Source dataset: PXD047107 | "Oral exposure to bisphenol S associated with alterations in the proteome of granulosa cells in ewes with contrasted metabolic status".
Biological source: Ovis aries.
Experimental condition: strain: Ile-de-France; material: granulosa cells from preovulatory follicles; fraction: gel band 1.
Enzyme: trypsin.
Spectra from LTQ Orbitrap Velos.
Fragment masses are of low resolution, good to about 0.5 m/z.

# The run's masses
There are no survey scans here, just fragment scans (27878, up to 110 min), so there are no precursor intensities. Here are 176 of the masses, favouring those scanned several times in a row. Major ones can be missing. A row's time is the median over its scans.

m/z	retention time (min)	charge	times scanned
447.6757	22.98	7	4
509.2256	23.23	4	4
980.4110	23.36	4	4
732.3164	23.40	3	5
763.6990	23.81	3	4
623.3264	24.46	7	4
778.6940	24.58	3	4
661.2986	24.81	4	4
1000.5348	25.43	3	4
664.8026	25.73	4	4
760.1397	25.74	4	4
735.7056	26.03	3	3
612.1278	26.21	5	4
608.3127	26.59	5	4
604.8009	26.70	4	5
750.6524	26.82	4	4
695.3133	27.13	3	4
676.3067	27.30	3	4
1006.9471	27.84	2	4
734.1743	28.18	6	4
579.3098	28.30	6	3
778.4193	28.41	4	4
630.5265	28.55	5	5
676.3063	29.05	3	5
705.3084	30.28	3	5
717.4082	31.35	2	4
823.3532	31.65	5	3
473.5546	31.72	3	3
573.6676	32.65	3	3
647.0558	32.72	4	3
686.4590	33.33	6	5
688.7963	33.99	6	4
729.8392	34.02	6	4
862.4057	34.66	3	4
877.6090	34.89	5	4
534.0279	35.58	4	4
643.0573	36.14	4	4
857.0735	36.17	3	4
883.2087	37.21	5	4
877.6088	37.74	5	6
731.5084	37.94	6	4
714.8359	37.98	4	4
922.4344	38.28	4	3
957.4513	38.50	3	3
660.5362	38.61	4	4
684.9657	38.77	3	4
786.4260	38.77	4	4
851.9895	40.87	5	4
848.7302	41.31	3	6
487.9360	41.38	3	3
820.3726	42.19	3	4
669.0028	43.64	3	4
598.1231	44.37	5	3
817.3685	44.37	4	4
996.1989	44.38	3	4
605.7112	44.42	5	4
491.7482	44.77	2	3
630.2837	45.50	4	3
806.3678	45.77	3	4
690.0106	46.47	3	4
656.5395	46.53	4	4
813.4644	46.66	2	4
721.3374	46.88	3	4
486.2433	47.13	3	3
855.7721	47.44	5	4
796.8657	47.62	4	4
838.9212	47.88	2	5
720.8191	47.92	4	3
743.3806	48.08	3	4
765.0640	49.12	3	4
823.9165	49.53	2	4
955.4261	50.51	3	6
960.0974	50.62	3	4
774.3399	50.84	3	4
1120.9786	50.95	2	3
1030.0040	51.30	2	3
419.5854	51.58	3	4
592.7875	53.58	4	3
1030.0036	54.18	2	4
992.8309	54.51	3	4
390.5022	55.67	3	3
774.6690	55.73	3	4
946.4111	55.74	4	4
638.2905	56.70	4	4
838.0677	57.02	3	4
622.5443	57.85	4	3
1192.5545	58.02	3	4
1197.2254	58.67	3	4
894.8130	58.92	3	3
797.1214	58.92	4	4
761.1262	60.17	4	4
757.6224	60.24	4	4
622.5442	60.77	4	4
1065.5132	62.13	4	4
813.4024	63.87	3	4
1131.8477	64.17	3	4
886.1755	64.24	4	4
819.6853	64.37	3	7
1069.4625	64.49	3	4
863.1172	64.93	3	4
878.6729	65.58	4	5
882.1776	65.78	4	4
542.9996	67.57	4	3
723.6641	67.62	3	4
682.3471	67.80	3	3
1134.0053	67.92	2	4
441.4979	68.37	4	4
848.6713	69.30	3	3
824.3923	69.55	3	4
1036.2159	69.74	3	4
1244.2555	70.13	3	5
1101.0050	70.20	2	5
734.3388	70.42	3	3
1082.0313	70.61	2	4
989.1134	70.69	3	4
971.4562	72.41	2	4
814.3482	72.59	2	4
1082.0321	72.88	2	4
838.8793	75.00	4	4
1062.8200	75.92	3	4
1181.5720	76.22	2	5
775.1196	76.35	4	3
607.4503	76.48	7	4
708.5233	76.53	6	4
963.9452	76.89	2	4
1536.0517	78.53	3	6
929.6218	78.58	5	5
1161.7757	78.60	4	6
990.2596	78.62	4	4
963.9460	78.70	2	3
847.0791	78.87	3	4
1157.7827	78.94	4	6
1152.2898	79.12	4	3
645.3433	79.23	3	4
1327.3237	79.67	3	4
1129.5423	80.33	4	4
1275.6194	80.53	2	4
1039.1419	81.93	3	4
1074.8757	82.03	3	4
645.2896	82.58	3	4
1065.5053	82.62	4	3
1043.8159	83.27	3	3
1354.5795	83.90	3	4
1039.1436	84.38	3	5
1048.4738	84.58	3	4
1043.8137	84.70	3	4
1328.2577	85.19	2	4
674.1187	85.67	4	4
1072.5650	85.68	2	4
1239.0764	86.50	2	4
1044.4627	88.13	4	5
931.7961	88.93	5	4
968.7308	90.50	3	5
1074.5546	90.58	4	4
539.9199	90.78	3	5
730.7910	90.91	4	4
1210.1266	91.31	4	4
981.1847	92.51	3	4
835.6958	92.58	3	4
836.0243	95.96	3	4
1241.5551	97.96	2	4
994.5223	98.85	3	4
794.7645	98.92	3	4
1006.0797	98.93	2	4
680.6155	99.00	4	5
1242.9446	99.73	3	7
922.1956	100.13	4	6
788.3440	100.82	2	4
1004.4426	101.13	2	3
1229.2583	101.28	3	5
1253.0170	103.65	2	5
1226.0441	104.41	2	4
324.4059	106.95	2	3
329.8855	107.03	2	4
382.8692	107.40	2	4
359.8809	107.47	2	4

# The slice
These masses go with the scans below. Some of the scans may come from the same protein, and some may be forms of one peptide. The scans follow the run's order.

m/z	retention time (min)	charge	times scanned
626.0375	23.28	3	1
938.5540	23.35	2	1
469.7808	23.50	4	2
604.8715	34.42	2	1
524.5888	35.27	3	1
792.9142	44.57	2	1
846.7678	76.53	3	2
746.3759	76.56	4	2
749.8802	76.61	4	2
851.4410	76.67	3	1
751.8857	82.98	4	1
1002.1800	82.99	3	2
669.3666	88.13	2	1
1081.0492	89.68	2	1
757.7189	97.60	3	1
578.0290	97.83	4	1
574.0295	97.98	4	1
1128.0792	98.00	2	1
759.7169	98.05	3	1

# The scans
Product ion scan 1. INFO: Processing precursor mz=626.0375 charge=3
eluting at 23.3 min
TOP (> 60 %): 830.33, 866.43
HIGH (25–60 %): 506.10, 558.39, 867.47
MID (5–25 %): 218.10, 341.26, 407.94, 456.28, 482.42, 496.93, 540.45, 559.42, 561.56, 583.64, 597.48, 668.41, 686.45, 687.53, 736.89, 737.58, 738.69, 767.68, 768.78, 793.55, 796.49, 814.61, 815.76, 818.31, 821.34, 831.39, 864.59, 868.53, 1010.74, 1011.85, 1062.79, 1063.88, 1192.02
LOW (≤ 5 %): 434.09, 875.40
Candidate: VSIRPALEPVKKPQDAK, secure, 99%
From: Complement C3 (JEQ12_016412, A0A836AC75)
Interpreted peaks: 218.10 (y2+) | 407.94 (y7++) | 434.09 (b8++) | 456.28 (b4+) | 482.42 (b9++) | 496.93 (y9-H2O++) | 506.10 (y9++) | 540.45 (y5-H2O+) | 558.39 (y5+) | 559.42 (y5+ M+1) | 561.56 (y10-H2O++) | 668.41 (y6-H2O+) | 686.45 (y6+) | 687.53 (y6+ M+1) | 737.58 (b7+) | 738.69 (b7+ M+1) | 796.49 (y7-H2O+) | 814.61 (y7+) | 815.76 (y7+ M+1) | 821.34 (b15-H2O++) | 830.33 (b15++) | 866.43 (b8+) | 867.47 (b8+ M+1) | 1010.74 (y9+) | 1011.85 (y9+ M+1) | 1062.79 (b10+) | 1063.88 (b10+ M+1)

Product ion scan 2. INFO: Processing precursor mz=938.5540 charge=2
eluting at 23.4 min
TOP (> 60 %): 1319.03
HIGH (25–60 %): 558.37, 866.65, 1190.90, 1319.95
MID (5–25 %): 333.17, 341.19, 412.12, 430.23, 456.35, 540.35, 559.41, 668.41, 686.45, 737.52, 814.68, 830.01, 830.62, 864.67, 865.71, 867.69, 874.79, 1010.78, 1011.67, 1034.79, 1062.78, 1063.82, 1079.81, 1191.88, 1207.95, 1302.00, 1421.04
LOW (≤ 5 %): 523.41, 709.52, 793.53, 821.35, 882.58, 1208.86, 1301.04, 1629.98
Same neutral mass as scan 1, in a different charge state and at about the same time. The peaks in common include scan 1's b4+, b7+, b8+, b10+, y5+, y6+, y7+ and y9+.
Candidate: VSIRPALEPVKKPQDAK, secure, 99%
From: Complement C3 (JEQ12_016412, A0A836AC75)
Interpreted peaks: 333.17 (y3+) | 456.35 (b4+) | 540.35 (y5-H2O+) | 558.37 (y5+) | 559.41 (y5+ M+1) | 668.41 (y6-H2O+) | 686.45 (y6+) | 709.52 (a7+) | 737.52 (b7+) | 814.68 (y7+) | 865.71 (b16++) | 866.65 (b8+) | 867.69 (b8+ M+1) | 1010.78 (y9+) | 1011.67 (y9+ M+1) | 1034.79 (a10+) | 1062.78 (b10+) | 1063.82 (b10+ M+1) | 1190.90 (b11+) | 1191.88 (b11+ M+1) | 1301.04 (b12-H2O+) | 1302.00 (b12-NH3+) | 1319.03 (b12+) | 1319.95 (b12+ M+1) | 1421.04 (y13+)

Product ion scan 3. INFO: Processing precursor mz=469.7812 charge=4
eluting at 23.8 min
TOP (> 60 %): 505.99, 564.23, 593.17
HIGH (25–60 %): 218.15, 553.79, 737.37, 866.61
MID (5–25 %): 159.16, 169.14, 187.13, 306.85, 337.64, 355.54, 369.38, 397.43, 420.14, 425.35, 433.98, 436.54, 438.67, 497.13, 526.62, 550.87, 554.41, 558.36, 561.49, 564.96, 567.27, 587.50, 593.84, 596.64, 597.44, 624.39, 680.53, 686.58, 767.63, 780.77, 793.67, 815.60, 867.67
Same neutral mass as scan 2, in a different charge state and at about the same time. The peaks in common include that scan's b7+, b8+, y5+ and y6+.
Candidate: VSIRPALEPVKKPQDAK, secure, 99%
From: Complement C3 (JEQ12_016412, A0A836AC75)
Interpreted peaks: 159.16 (a2+) | 169.14 (b2-H2O+) | 187.13 (b2+) | 218.15 (y2+) | 337.64 (y9+++) | 369.38 (b7++) | 433.98 (b8++) | 505.99 (y9++) | 526.62 (y14+++) | 553.79 (b15+++) | 558.36 (y5+) | 561.49 (y10-H2O++) | 564.23 (y15+++) | 593.17 (y16+++) | 624.39 (b6+) | 686.58 (y6+) | 737.37 (b7+) | 866.61 (b8+) | 867.67 (b8+ M+1)

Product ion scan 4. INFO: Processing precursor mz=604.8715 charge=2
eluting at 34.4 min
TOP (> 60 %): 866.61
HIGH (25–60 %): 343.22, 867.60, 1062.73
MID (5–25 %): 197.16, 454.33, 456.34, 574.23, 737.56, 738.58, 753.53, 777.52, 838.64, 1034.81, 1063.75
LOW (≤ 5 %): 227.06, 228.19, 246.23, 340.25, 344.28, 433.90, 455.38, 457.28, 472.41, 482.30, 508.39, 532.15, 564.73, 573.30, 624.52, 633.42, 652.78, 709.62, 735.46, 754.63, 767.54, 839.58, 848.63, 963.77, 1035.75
Compared with scan 1, the neutral mass is about 667.36 Da lighter. Shared peaks include scan 1's b4+, b7+, b8+ and b10+. Shifted by that mass: that scan's y9+ to 343.22 (y3+ here).
Candidate: VSIRPALEPVK, secure, 99%
From: Complement C3 (JEQ12_016412, A0A836AC75)
Interpreted peaks: 246.23 (y2+) | 343.22 (y3+) | 454.33 (y4-H2O+) | 456.34 (b4+) | 457.28 (b4+ M+1) | 472.41 (y4+) | 624.52 (b6+) | 709.62 (a7+) | 735.46 (y7-H2O+) | 737.56 (b7+) | 738.58 (b7+ M+1) | 753.53 (y7+) | 754.63 (y7+ M+1) | 838.64 (a8+) | 848.63 (b8-H2O+) | 866.61 (b8+) | 867.60 (b8+ M+1) | 963.77 (b9+) | 1034.81 (a10+) | 1062.73 (b10+) | 1063.75 (b10+ M+1)

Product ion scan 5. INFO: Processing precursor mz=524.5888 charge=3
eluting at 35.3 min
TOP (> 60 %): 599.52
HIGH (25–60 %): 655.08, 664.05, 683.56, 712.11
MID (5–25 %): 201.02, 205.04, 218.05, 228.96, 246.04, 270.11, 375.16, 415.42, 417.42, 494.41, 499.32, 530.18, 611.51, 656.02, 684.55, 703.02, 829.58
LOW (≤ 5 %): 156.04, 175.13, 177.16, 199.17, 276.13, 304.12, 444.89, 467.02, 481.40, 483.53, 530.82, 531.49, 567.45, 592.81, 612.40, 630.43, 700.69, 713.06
Candidate: AC[Propionamide]EPGVDYVYKTR, favoured, 75%
From: Complement C3 (JEQ12_016412, A0A836AC75), if the peptide is right
Interpreted peaks: 175.13 (y1+) | 218.05 (a2+) | 246.04 (b2+) | 276.13 (y2+) | 375.16 (b3+) | 415.42 (y6++) | 567.45 (y4+) | 599.52 (y10++) | 655.08 (y11-H2O++) | 664.05 (y11++) | 829.58 (y6+)

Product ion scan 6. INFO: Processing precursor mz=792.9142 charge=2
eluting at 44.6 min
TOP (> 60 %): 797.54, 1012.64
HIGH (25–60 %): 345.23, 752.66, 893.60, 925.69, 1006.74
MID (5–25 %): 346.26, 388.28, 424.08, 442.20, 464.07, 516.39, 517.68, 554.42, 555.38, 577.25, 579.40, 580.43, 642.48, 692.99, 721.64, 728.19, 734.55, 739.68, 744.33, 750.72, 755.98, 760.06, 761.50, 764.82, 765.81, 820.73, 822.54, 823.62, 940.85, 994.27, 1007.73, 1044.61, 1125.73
Candidate: SIDGSISQPLAQGSPK, probable, 90%
From: Endoplasmic reticulum transmembrane helix translocase (JEQ12_016026, A0A836AFX4)
Interpreted peaks: 345.23 (a4+) | 388.28 (y4+) | 442.20 (b5-H2O+) | 516.39 (y5+) | 642.48 (b7-H2O+) | 692.99 (y14++) | 797.54 (y8+) | 925.69 (y9+) | 1012.64 (y10+) | 1125.73 (y11+)

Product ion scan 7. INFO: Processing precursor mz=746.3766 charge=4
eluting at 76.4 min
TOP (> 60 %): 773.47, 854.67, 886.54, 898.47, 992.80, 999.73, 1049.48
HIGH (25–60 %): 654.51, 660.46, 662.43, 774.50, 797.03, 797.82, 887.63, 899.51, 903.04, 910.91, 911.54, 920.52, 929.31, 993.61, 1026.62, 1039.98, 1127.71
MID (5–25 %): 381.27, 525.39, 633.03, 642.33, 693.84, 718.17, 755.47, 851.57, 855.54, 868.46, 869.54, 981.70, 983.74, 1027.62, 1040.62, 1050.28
Candidate: DSNKNTLIIYLDKISHTQEDC[Carbamidomethyl]LSFK, secure, 99%
From: Complement C3 (JEQ12_016412, A0A836AC75)
Interpreted peaks: 381.27 (y3+) | 633.03 (y10++) | 642.33 (b6-H2O+) | 654.51 (y5+) | 660.46 (b6+) | 662.43 (y16+++) | 755.47 (b7-H2O+) | 773.47 (b7+) | 774.50 (b7+ M+1) | 797.03 (y13++) | 854.67 (y14++) | 868.46 (b22+++ or b8-H2O+) | 886.54 (b8+) | 887.63 (b8+ M+1) | 898.47 (y7+) | 899.51 (y7+ M+1) | 910.91 (y15++) | 981.70 (b9-H2O+) | 983.74 (y16-H2O++) | 992.80 (y16++) | 999.73 (b9+) | 1026.62 (y8+) | 1027.62 (y8+ M+1) | 1049.48 (y17++) | 1127.71 (y9+)

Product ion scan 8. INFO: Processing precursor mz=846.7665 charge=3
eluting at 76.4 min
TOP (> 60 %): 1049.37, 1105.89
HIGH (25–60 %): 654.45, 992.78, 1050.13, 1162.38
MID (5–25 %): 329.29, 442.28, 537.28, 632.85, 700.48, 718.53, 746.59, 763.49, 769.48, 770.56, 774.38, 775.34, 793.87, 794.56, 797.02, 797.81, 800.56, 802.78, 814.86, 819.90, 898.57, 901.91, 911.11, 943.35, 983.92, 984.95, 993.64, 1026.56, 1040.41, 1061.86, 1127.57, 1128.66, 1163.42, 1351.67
Against scan 7, this peptide measures about 444.20 Da lighter. Shared peaks include that scan's y7+, y8+, y9+, y10++, y13++, y15++, y16++ and y17++. Shifted by that mass: that scan's b7+ to 329.29 (b3+ here), b8+ to 442.28 (b4+ here).
Candidate: NTLIIYLDKISHTQEDC[Carbamidomethyl]LSFK, secure, 99%
From: Complement C3 (JEQ12_016412, A0A836AC75)
Interpreted peaks: 329.29 (b3+) | 442.28 (b4+) | 632.85 (y10++) | 654.45 (y5+) | 700.48 (b6-H2O+) | 718.53 (b6+) | 769.48 (y6+) | 775.34 (y19+++) | 797.02 (y13++) | 898.57 (y7+) | 911.11 (y15++) | 943.35 (b16++) | 992.78 (y16++) | 1026.56 (y8+) | 1049.37 (y17++) | 1105.89 (y18++) | 1127.57 (y9+) | 1128.66 (y9+ M+1) | 1162.38 (y19++) | 1351.67 (y11+)

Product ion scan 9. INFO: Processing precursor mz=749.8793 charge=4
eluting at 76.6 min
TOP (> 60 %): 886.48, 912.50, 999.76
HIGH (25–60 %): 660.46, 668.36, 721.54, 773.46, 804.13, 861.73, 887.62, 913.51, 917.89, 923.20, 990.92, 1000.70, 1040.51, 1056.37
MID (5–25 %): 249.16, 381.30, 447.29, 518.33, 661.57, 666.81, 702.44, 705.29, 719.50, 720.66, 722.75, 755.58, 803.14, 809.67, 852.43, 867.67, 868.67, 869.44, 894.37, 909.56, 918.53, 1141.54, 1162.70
Relative to scan 7, this peptide measures about 14.01 Da heavier. Shared peaks include that scan's b6+, b7+, b8+ and y3+. Shifted by that mass, divided by the ion's charge: scan 7's y5+ to 668.36, y7+ to 912.50, y8+ to 1040.51, y9+ to 1141.54, y13++ to 804.13.
Candidate: DSNKNTLIIYLDKISHTQEDC[Propionamide]LSFK, favoured, 70%
From: Complement C3 (JEQ12_016412, A0A836AC75), if the peptide is right
Interpreted peaks: 381.30 (y3+) | 660.46 (b6+) | 661.57 (b6+ M+1) | 666.81 (y16+++) | 668.36 (y5+) | 755.58 (b7-H2O+) | 773.46 (b7+) | 804.13 (y13++) | 861.73 (y14++) | 869.44 (b8-NH3+) | 886.48 (b8+) | 887.62 (b8+ M+1) | 894.37 (y22+++ or y7-H2O+) | 912.50 (y7+) | 913.51 (y7+ M+1) | 917.89 (y15++) | 999.76 (y16++ or b9+) | 1040.51 (y8+) | 1056.37 (y17++) | 1141.54 (y9+) | 1162.70 (b10+)

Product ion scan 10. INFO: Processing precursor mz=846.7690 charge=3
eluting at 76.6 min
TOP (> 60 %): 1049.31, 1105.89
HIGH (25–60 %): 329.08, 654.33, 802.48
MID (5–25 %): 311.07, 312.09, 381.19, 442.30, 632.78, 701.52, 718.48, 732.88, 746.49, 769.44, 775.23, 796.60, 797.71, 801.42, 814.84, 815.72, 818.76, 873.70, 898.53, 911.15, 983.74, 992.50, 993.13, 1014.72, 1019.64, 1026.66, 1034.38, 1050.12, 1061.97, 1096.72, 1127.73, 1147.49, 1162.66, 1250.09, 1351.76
Same precursor as scan 8 and at about the same time. Recurring here: scan 8's y7+, y10++, y11+, y15++, y16++, y17++, y18++ and y19+++.
Candidate: NTLIIYLDKISHTQEDC[Carbamidomethyl]LSFK, secure, 99%
From: Complement C3 (JEQ12_016412, A0A836AC75)
Interpreted peaks: 312.09 (b3-NH3+) | 329.08 (b3+) | 381.19 (y3+) | 442.30 (b4+) | 632.78 (y10++) | 654.33 (y5+) | 718.48 (b6+) | 732.88 (y12++) | 769.44 (y6+) | 775.23 (y19+++) | 898.53 (y7+) | 911.15 (y15++) | 983.74 (y16-H2O++) | 992.50 (y16++) | 1049.31 (y17++) | 1096.72 (y18-H2O++) | 1105.89 (y18++) | 1351.76 (y11+)

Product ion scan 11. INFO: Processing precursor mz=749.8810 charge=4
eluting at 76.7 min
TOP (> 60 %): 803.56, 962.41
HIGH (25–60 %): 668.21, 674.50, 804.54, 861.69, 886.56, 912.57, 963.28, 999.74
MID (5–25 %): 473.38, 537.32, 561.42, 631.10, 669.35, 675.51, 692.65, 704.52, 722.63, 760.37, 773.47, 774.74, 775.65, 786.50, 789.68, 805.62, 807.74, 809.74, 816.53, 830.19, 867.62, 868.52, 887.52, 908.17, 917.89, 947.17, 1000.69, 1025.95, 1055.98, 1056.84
Candidate: DSNKNTLIIYLDKISHTQEDC[Propionamide]LSFK, outside chance, 35%
From: Complement C3 (JEQ12_016412, A0A836AC75), if the peptide is right
Interpreted peaks: 760.37 (b13++) | 773.47 (b7+) | 816.53 (b14++) | 861.69 (y14++) | 868.52 (b8-H2O+) | 886.56 (b8+) | 887.52 (b8+ M+1) | 912.57 (y7+) | 917.89 (y15++) | 999.74 (y16++ or b9+) | 1055.98 (y17++)

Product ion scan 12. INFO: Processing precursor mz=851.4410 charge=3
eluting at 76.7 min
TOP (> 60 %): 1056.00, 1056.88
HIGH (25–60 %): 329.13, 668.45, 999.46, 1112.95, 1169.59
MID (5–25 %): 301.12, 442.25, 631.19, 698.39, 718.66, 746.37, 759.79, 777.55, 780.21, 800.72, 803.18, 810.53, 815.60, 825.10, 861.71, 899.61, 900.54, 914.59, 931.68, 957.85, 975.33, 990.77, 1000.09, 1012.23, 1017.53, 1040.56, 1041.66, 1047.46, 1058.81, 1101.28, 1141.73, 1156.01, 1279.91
Candidate: NTLIIYLDKISHTQEDC[Propionamide]LSFK, outside chance, 35%
From: Complement C3 (JEQ12_016412, A0A836AC75), if the peptide is right
Interpreted peaks: 301.12 (a3+) | 329.13 (b3+) | 442.25 (b4+) | 668.45 (y5+) | 861.71 (y14++) | 999.46 (y16++) | 1040.56 (y8+) | 1041.66 (y8+ M+1) | 1056.00 (y17++) | 1112.95 (y18++) | 1141.73 (y9+) | 1169.59 (y19++ or b10-H2O+)

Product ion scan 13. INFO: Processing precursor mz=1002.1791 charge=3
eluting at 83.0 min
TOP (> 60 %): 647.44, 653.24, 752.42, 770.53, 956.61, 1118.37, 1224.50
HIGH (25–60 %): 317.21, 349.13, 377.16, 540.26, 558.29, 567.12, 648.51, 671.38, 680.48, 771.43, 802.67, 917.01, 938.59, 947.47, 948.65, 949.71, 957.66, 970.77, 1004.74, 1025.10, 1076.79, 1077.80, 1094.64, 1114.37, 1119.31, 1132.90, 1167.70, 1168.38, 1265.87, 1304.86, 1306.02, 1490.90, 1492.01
Candidate: EGAHYLVWGVSSDLWGDKPNISYIIGK, secure, 99%
From: Complement C3 (JEQ12_016412, A0A836AC75)
Interpreted peaks: 317.21 (y3+) | 377.16 (b4-H2O+ or b7-H2O++) | 558.29 (b5+) | 567.12 (y10++) | 671.38 (b6+) | 680.48 (y6+) | 770.53 (b7+) | 771.43 (b7+ M+1) | 802.67 (y14++) | 947.47 (y17++) | 956.61 (b8+) | 957.66 (b8+ M+1) | 1004.74 (y9+) | 1025.10 (y19++) | 1094.64 (b10-H2O+) | 1118.37 (y20++) | 1132.90 (y10+) | 1167.70 (y21++) | 1224.50 (y22++) | 1304.86 (y12+) | 1306.02 (y23++) | 1490.90 (y13+) | 1492.01 (y13+ M+1)

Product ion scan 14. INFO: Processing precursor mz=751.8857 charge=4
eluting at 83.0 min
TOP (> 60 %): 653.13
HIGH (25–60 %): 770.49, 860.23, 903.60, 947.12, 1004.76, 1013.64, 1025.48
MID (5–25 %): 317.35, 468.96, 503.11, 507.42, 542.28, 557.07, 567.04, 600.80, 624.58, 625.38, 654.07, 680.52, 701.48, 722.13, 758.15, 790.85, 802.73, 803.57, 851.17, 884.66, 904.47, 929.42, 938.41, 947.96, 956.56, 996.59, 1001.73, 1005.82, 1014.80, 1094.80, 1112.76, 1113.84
Same neutral mass as scan 13, in a different charge state and at about the same time. Shared peaks include that scan's b8+, y3+, y6+, y9+, y10++, y14++, y17++ and y19++.
Candidate: EGAHYLVWGVSSDLWGDKPNISYIIGK, secure, 99%
From: Complement C3 (JEQ12_016412, A0A836AC75)
Interpreted peaks: 317.35 (y3+) | 503.11 (y9++) | 507.42 (b9++) | 557.07 (b10++) | 567.04 (y10++) | 624.58 (y11++) | 653.13 (y12++) | 680.52 (y6+) | 701.48 (b13++) | 758.15 (b14++) | 770.49 (b7+) | 802.73 (y14++) | 851.17 (b15++ or y15-H2O++) | 860.23 (y15++) | 903.60 (y16++) | 947.12 (y17++) | 956.56 (b8+) | 996.59 (y18++ or b9-NH3+) | 1004.76 (y9+) | 1005.82 (y9+ M+1) | 1013.64 (b9+) | 1014.80 (b9+ M+1) | 1025.48 (y19++) | 1112.76 (b10+) | 1113.84 (b10+ M+1)

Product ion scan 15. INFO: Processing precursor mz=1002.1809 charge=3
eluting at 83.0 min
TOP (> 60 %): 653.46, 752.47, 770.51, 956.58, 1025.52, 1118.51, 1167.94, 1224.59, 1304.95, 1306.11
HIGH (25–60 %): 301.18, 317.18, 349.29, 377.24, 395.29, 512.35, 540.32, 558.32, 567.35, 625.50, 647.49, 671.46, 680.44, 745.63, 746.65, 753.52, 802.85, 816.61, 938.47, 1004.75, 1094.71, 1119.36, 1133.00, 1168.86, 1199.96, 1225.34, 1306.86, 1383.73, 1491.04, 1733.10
Same precursor as scan 13 and at about the same time. The peaks in common include scan 13's y12+, y13+, y14++, y19++, y20++, y21++, y22++ and y23++.
Candidate: EGAHYLVWGVSSDLWGDKPNISYIIGK, secure, 99%
From: Complement C3 (JEQ12_016412, A0A836AC75)
Interpreted peaks: 317.18 (y3+) | 395.29 (b4+) | 540.32 (b5-H2O+) | 558.32 (b5+) | 671.46 (b6+) | 680.44 (y6+) | 752.47 (b7-H2O+) | 753.52 (b7-H2O+ M+1) | 770.51 (b7+) | 802.85 (y14++) | 816.61 (y22+++) | 956.58 (b8+) | 1004.75 (y9+) | 1025.52 (y19++) | 1094.71 (b10-H2O+) | 1118.51 (y20++) | 1133.00 (y10+) | 1167.94 (y21++) | 1199.96 (b11+) | 1224.59 (y22++) | 1304.95 (y12+) | 1306.11 (y23++) | 1383.73 (b13-H2O+) | 1491.04 (y13+)

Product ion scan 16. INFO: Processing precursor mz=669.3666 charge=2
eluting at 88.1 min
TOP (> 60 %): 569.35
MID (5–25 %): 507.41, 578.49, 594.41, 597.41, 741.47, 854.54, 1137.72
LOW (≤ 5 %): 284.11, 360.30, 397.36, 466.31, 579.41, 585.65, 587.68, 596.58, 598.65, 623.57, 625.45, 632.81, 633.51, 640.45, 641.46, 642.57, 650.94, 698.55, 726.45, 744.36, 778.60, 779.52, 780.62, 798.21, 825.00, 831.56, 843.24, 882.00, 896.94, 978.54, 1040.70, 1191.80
Candidate: SLPWLFSFNVK, secure, 99%
From: Protein 4.1 (JEQ12_018833, A0A836A843)
Interpreted peaks: 360.30 (y3+) | 466.31 (b4-H2O+) | 507.41 (y4+) | 569.35 (y9++) | 594.41 (y5+) | 597.41 (b5+) | 726.45 (b6-H2O+) | 741.47 (y6+) | 744.36 (b6+) | 831.56 (b7+) | 854.54 (y7+) | 978.54 (b8+) | 1040.70 (y8+) | 1137.72 (y9+) | 1191.80 (b10+)

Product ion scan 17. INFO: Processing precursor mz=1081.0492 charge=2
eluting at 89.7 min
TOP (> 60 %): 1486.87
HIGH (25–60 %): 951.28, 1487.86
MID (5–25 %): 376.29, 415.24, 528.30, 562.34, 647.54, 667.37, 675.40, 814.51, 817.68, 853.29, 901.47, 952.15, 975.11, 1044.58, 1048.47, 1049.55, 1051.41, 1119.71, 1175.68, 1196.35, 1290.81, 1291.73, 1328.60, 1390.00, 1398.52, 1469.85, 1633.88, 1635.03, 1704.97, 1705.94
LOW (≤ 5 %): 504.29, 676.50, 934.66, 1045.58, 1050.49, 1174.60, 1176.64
Candidate: FLPVAFPVGNAFSFYQSNR, secure, 99%
From: Endoplasmic reticulum transmembrane helix translocase (JEQ12_016026, A0A836AFX4)
Interpreted peaks: 376.29 (y3+) | 504.29 (y4+) | 528.30 (b5+) | 647.54 (a6+) | 667.37 (y5+) | 675.40 (b6+) | 676.50 (b6+ M+1) | 814.51 (y6+) | 817.68 (y14++) | 853.29 (y15++) | 901.47 (y7+) | 951.28 (y17++) | 1048.47 (y8+) | 1049.55 (y8+ M+1) | 1119.71 (y9+) | 1290.81 (y11+) | 1291.73 (y11+ M+1) | 1469.85 (y13-NH3+) | 1486.87 (y13+) | 1487.86 (y13+ M+1) | 1633.88 (y14+) | 1635.03 (y14+ M+1) | 1704.97 (y15+) | 1705.94 (y15+ M+1)

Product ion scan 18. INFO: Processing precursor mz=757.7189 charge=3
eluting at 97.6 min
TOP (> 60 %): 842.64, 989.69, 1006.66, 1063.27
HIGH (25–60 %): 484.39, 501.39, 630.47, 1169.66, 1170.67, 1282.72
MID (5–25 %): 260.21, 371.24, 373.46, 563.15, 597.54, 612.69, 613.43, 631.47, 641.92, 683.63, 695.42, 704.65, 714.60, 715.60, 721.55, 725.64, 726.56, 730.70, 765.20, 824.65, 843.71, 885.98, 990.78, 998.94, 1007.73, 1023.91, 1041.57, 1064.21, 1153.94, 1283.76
Candidate: KLEEDFDEYIM[Oxidation]VIEQIIK, secure, 99%
From: Complement C3 (JEQ12_016412, A0A836AC75)
Interpreted peaks: 260.21 (y2+) | 371.24 (b3+) | 373.46 (y3+) | 484.39 (y4-NH3+) | 501.39 (y4+) | 613.43 (y5-NH3+) | 630.47 (y5+) | 631.47 (y5+ M+1) | 641.92 (b10++) | 715.60 (b11++) | 725.64 (y6-H2O+) | 726.56 (y6-NH3+) | 765.20 (b12++) | 824.65 (y7-H2O+) | 842.64 (y7+) | 843.71 (y7+ M+1) | 885.98 (b14++) | 989.69 (y8+) | 990.78 (y8+ M+1) | 1006.66 (b16++ or b8+) | 1063.27 (b17++) | 1169.66 (b9+) | 1170.67 (b9+ M+1) | 1282.72 (b10+) | 1283.76 (b10+ M+1)

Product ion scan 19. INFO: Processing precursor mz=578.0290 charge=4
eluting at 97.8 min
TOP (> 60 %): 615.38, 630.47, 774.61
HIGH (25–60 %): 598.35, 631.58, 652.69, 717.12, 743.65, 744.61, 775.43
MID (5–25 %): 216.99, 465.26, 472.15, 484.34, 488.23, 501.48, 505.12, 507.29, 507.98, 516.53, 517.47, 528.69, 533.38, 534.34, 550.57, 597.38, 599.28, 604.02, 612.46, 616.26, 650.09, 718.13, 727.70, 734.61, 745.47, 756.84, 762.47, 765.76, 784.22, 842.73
Candidate: KLEEDFDEYIM[Oxidation]VIEQIIK with a calcium ion in place of two protons (+37.947 Da); the site is not settled, uncertain, 40%
From: Complement C3 (JEQ12_016412, A0A836AC75), if the peptide is right
Interpreted peaks: 501.48 (y4+) | 597.38 (b5-H2O+) | 598.35 (b5-NH3+) | 599.28 (b5-NH3+ M+1) | 612.46 (y5-H2O+) | 615.38 (b5+) | 616.26 (b5+ M+1) | 630.47 (y5+) | 631.58 (y5+ M+1) | 717.12 (y11++) | 734.61 (b11++) | 743.65 (y6+) | 762.47 (b6+) | 774.61 (y12++) | 784.22 (b12++) | 842.73 (y7+)

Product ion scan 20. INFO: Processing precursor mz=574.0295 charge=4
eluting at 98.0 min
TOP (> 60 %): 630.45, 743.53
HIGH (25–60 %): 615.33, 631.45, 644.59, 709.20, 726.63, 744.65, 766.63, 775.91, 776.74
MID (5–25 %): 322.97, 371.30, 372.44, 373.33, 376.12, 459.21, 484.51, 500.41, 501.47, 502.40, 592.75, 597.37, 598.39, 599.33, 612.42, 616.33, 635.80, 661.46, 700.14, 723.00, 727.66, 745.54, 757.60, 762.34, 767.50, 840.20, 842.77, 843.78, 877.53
Against scan 18, the neutral mass is about 21.95 Da heavier. Shared peaks include that scan's b3+, y3+, y4+ and y5+. Shifted by that mass, divided by the ion's charge: scan 18's b11++ to 726.63, b12++ to 775.91.
Candidate: KLEEDFDEYIMVIEQIIK and a calcium ion in place of two protons (+37.947 Da), position not fixed by the fragments, probable, 90%
From: Complement C3 (JEQ12_016412, A0A836AC75)
Interpreted peaks: 371.30 (b3+) | 372.44 (y6++) | 373.33 (y3+) | 500.41 (b4+) | 501.47 (y4+) | 597.37 (b5-H2O+) | 612.42 (y5-H2O+) | 615.33 (b5+) | 616.33 (b5+ M+1) | 630.45 (y5+) | 631.45 (y5+ M+1) | 709.20 (y11++) | 726.63 (b11++) | 743.53 (y6+) | 744.65 (y6+ M+1) | 762.34 (b6+) | 766.63 (y12++) | 775.91 (b12++) | 840.20 (y13++) | 877.53 (b7+)

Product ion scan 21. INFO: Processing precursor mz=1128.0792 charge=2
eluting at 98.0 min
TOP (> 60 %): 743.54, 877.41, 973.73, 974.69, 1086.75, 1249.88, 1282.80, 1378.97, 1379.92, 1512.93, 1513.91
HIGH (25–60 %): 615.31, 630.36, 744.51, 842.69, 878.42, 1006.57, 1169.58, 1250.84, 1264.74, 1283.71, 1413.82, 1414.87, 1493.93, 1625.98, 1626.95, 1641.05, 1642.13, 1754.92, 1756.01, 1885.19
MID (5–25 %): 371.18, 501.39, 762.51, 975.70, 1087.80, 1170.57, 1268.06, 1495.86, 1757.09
Against scan 18, this peptide measures about 15.99 Da lighter. Recurring here: scan 18's b3+, b9+, b10+, y4+, y5+ and y7+. Shifted by that mass: that scan's y8+ to 973.73.
Candidate: KLEEDFDEYIMVIEQIIK, secure, 99%
From: Complement C3 (JEQ12_016412, A0A836AC75)
Interpreted peaks: 371.18 (b3+) | 501.39 (y4+) | 615.31 (b5+) | 630.36 (y5+) | 743.54 (y6+) | 744.51 (y6+ M+1) | 762.51 (b6+) | 842.69 (y7+) | 877.41 (b7+) | 878.42 (b7+ M+1) | 973.73 (y8+) | 974.69 (y8+ M+1) | 1006.57 (b8+) | 1086.75 (y9+) | 1087.80 (y9+ M+1) | 1169.58 (b9+) | 1170.57 (b9+ M+1) | 1249.88 (y10+) | 1250.84 (y10+ M+1) | 1264.74 (b10-H2O+) | 1282.80 (b10+) | 1283.71 (b10+ M+1) | 1378.97 (y11+) | 1379.92 (y11+ M+1) | 1413.82 (b11+) | 1414.87 (b11+ M+1) | 1493.93 (y12+) | 1495.86 (b12-NH3+) | 1512.93 (b12+) | 1513.91 (b12+ M+1) | 1625.98 (b13+) | 1626.95 (b13+ M+1) | 1641.05 (y13+) | 1642.13 (y13+ M+1) | 1754.92 (b14+) | 1756.01 (y14+) | 1757.09 (y14+ M+1) | 1885.19 (y15+)

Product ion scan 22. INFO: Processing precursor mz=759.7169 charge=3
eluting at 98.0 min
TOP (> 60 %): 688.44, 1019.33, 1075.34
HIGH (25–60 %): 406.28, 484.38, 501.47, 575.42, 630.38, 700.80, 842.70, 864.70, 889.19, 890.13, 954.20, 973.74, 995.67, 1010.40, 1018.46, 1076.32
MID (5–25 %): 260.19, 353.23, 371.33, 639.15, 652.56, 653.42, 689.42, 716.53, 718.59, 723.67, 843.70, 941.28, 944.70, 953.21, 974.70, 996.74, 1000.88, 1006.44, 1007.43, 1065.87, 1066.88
Against scan 21, this peptide measures about 21.99 Da heavier. The peaks in common include scan 21's b3+, y4+, y5+, y7+ and y8+.
Candidate: KLEEDFDEYIMVIEQIIK and a sodium ion in place of a proton (+21.982 Da), position not fixed by the fragments, probable, 90%
From: Complement C3 (JEQ12_016412, A0A836AC75)
Interpreted peaks: 260.19 (y2+) | 353.23 (b3-H2O+) | 371.33 (b3+) | 484.38 (y4-NH3+) | 501.47 (y4+) | 630.38 (y5+) | 718.59 (b11++) | 842.70 (y7+) | 843.70 (y7+ M+1) | 889.19 (b14++) | 953.21 (b15++) | 954.20 (y15++) | 973.74 (y8+) | 974.70 (y8+ M+1) | 1000.88 (b16-H2O++) | 1018.46 (y16++) | 1075.34 (y17++)

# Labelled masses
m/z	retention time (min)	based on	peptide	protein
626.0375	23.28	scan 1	VSIRPALEPVKKPQDAK	Complement C3 (A0A836AC75)
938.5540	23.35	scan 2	VSIRPALEPVKKPQDAK	Complement C3 (A0A836AC75)
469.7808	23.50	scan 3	VSIRPALEPVKKPQDAK	Complement C3 (A0A836AC75)
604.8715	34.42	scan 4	VSIRPALEPVK	Complement C3 (A0A836AC75)
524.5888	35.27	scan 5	AC[Propionamide]EPGVDYVYKTR (uncertain)	Complement C3 (A0A836AC75), if the peptide is right
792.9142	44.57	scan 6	SIDGSISQPLAQGSPK	Endoplasmic reticulum transmembrane helix translocase (A0A836AFX4)
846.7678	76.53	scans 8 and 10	NTLIIYLDKISHTQEDC[Carbamidomethyl]LSFK	Complement C3 (A0A836AC75)
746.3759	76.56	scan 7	DSNKNTLIIYLDKISHTQEDC[Carbamidomethyl]LSFK	Complement C3 (A0A836AC75)
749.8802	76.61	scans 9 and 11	DSNKNTLIIYLDKISHTQEDC[Propionamide]LSFK (uncertain)	Complement C3 (A0A836AC75), if the peptide is right
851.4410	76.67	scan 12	NTLIIYLDKISHTQEDC[Propionamide]LSFK (only a guess)	Complement C3 (A0A836AC75), if the peptide is right
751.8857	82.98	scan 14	EGAHYLVWGVSSDLWGDKPNISYIIGK	Complement C3 (A0A836AC75)
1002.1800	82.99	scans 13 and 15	EGAHYLVWGVSSDLWGDKPNISYIIGK	Complement C3 (A0A836AC75)
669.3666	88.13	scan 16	SLPWLFSFNVK	Protein 4.1 (A0A836A843)
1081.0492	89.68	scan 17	FLPVAFPVGNAFSFYQSNR	Endoplasmic reticulum transmembrane helix translocase (A0A836AFX4)
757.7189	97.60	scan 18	KLEEDFDEYIM[Oxidation]VIEQIIK	Complement C3 (A0A836AC75)
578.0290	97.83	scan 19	KLEEDFDEYIM[Oxidation]VIEQIIK with a calcium ion in place of two protons (+37.947 Da); the site is not settled (only a guess)	Complement C3 (A0A836AC75), if the peptide is right
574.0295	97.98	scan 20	KLEEDFDEYIMVIEQIIK with a calcium ion in place of two protons (+37.947 Da); the site is not settled	Complement C3 (A0A836AC75)
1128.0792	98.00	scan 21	KLEEDFDEYIMVIEQIIK	Complement C3 (A0A836AC75)
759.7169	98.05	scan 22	KLEEDFDEYIMVIEQIIK + a sodium ion in place of a proton (+21.982 Da) (site open)	Complement C3 (A0A836AC75)

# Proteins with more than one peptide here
- Scans 1, 2, 3, 4, 7, 8, 10, 13, 14, 15, 18, 20, 21 and 22: 6 peptides of Complement C3 (JEQ12_016412, A0A836AC75). These scans cover residues 1339-1355, 1411-1435, 1526-1543 and 1571-1597 of its 1769 residues. Scans 5, 9, 11, 12 and 19 may belong here too.
- Scans 6 and 17: 2 peptides of Endoplasmic reticulum transmembrane helix translocase (JEQ12_016026, A0A836AFX4). These scans cover residues 184-202 and 781-796 of its 1199 residues.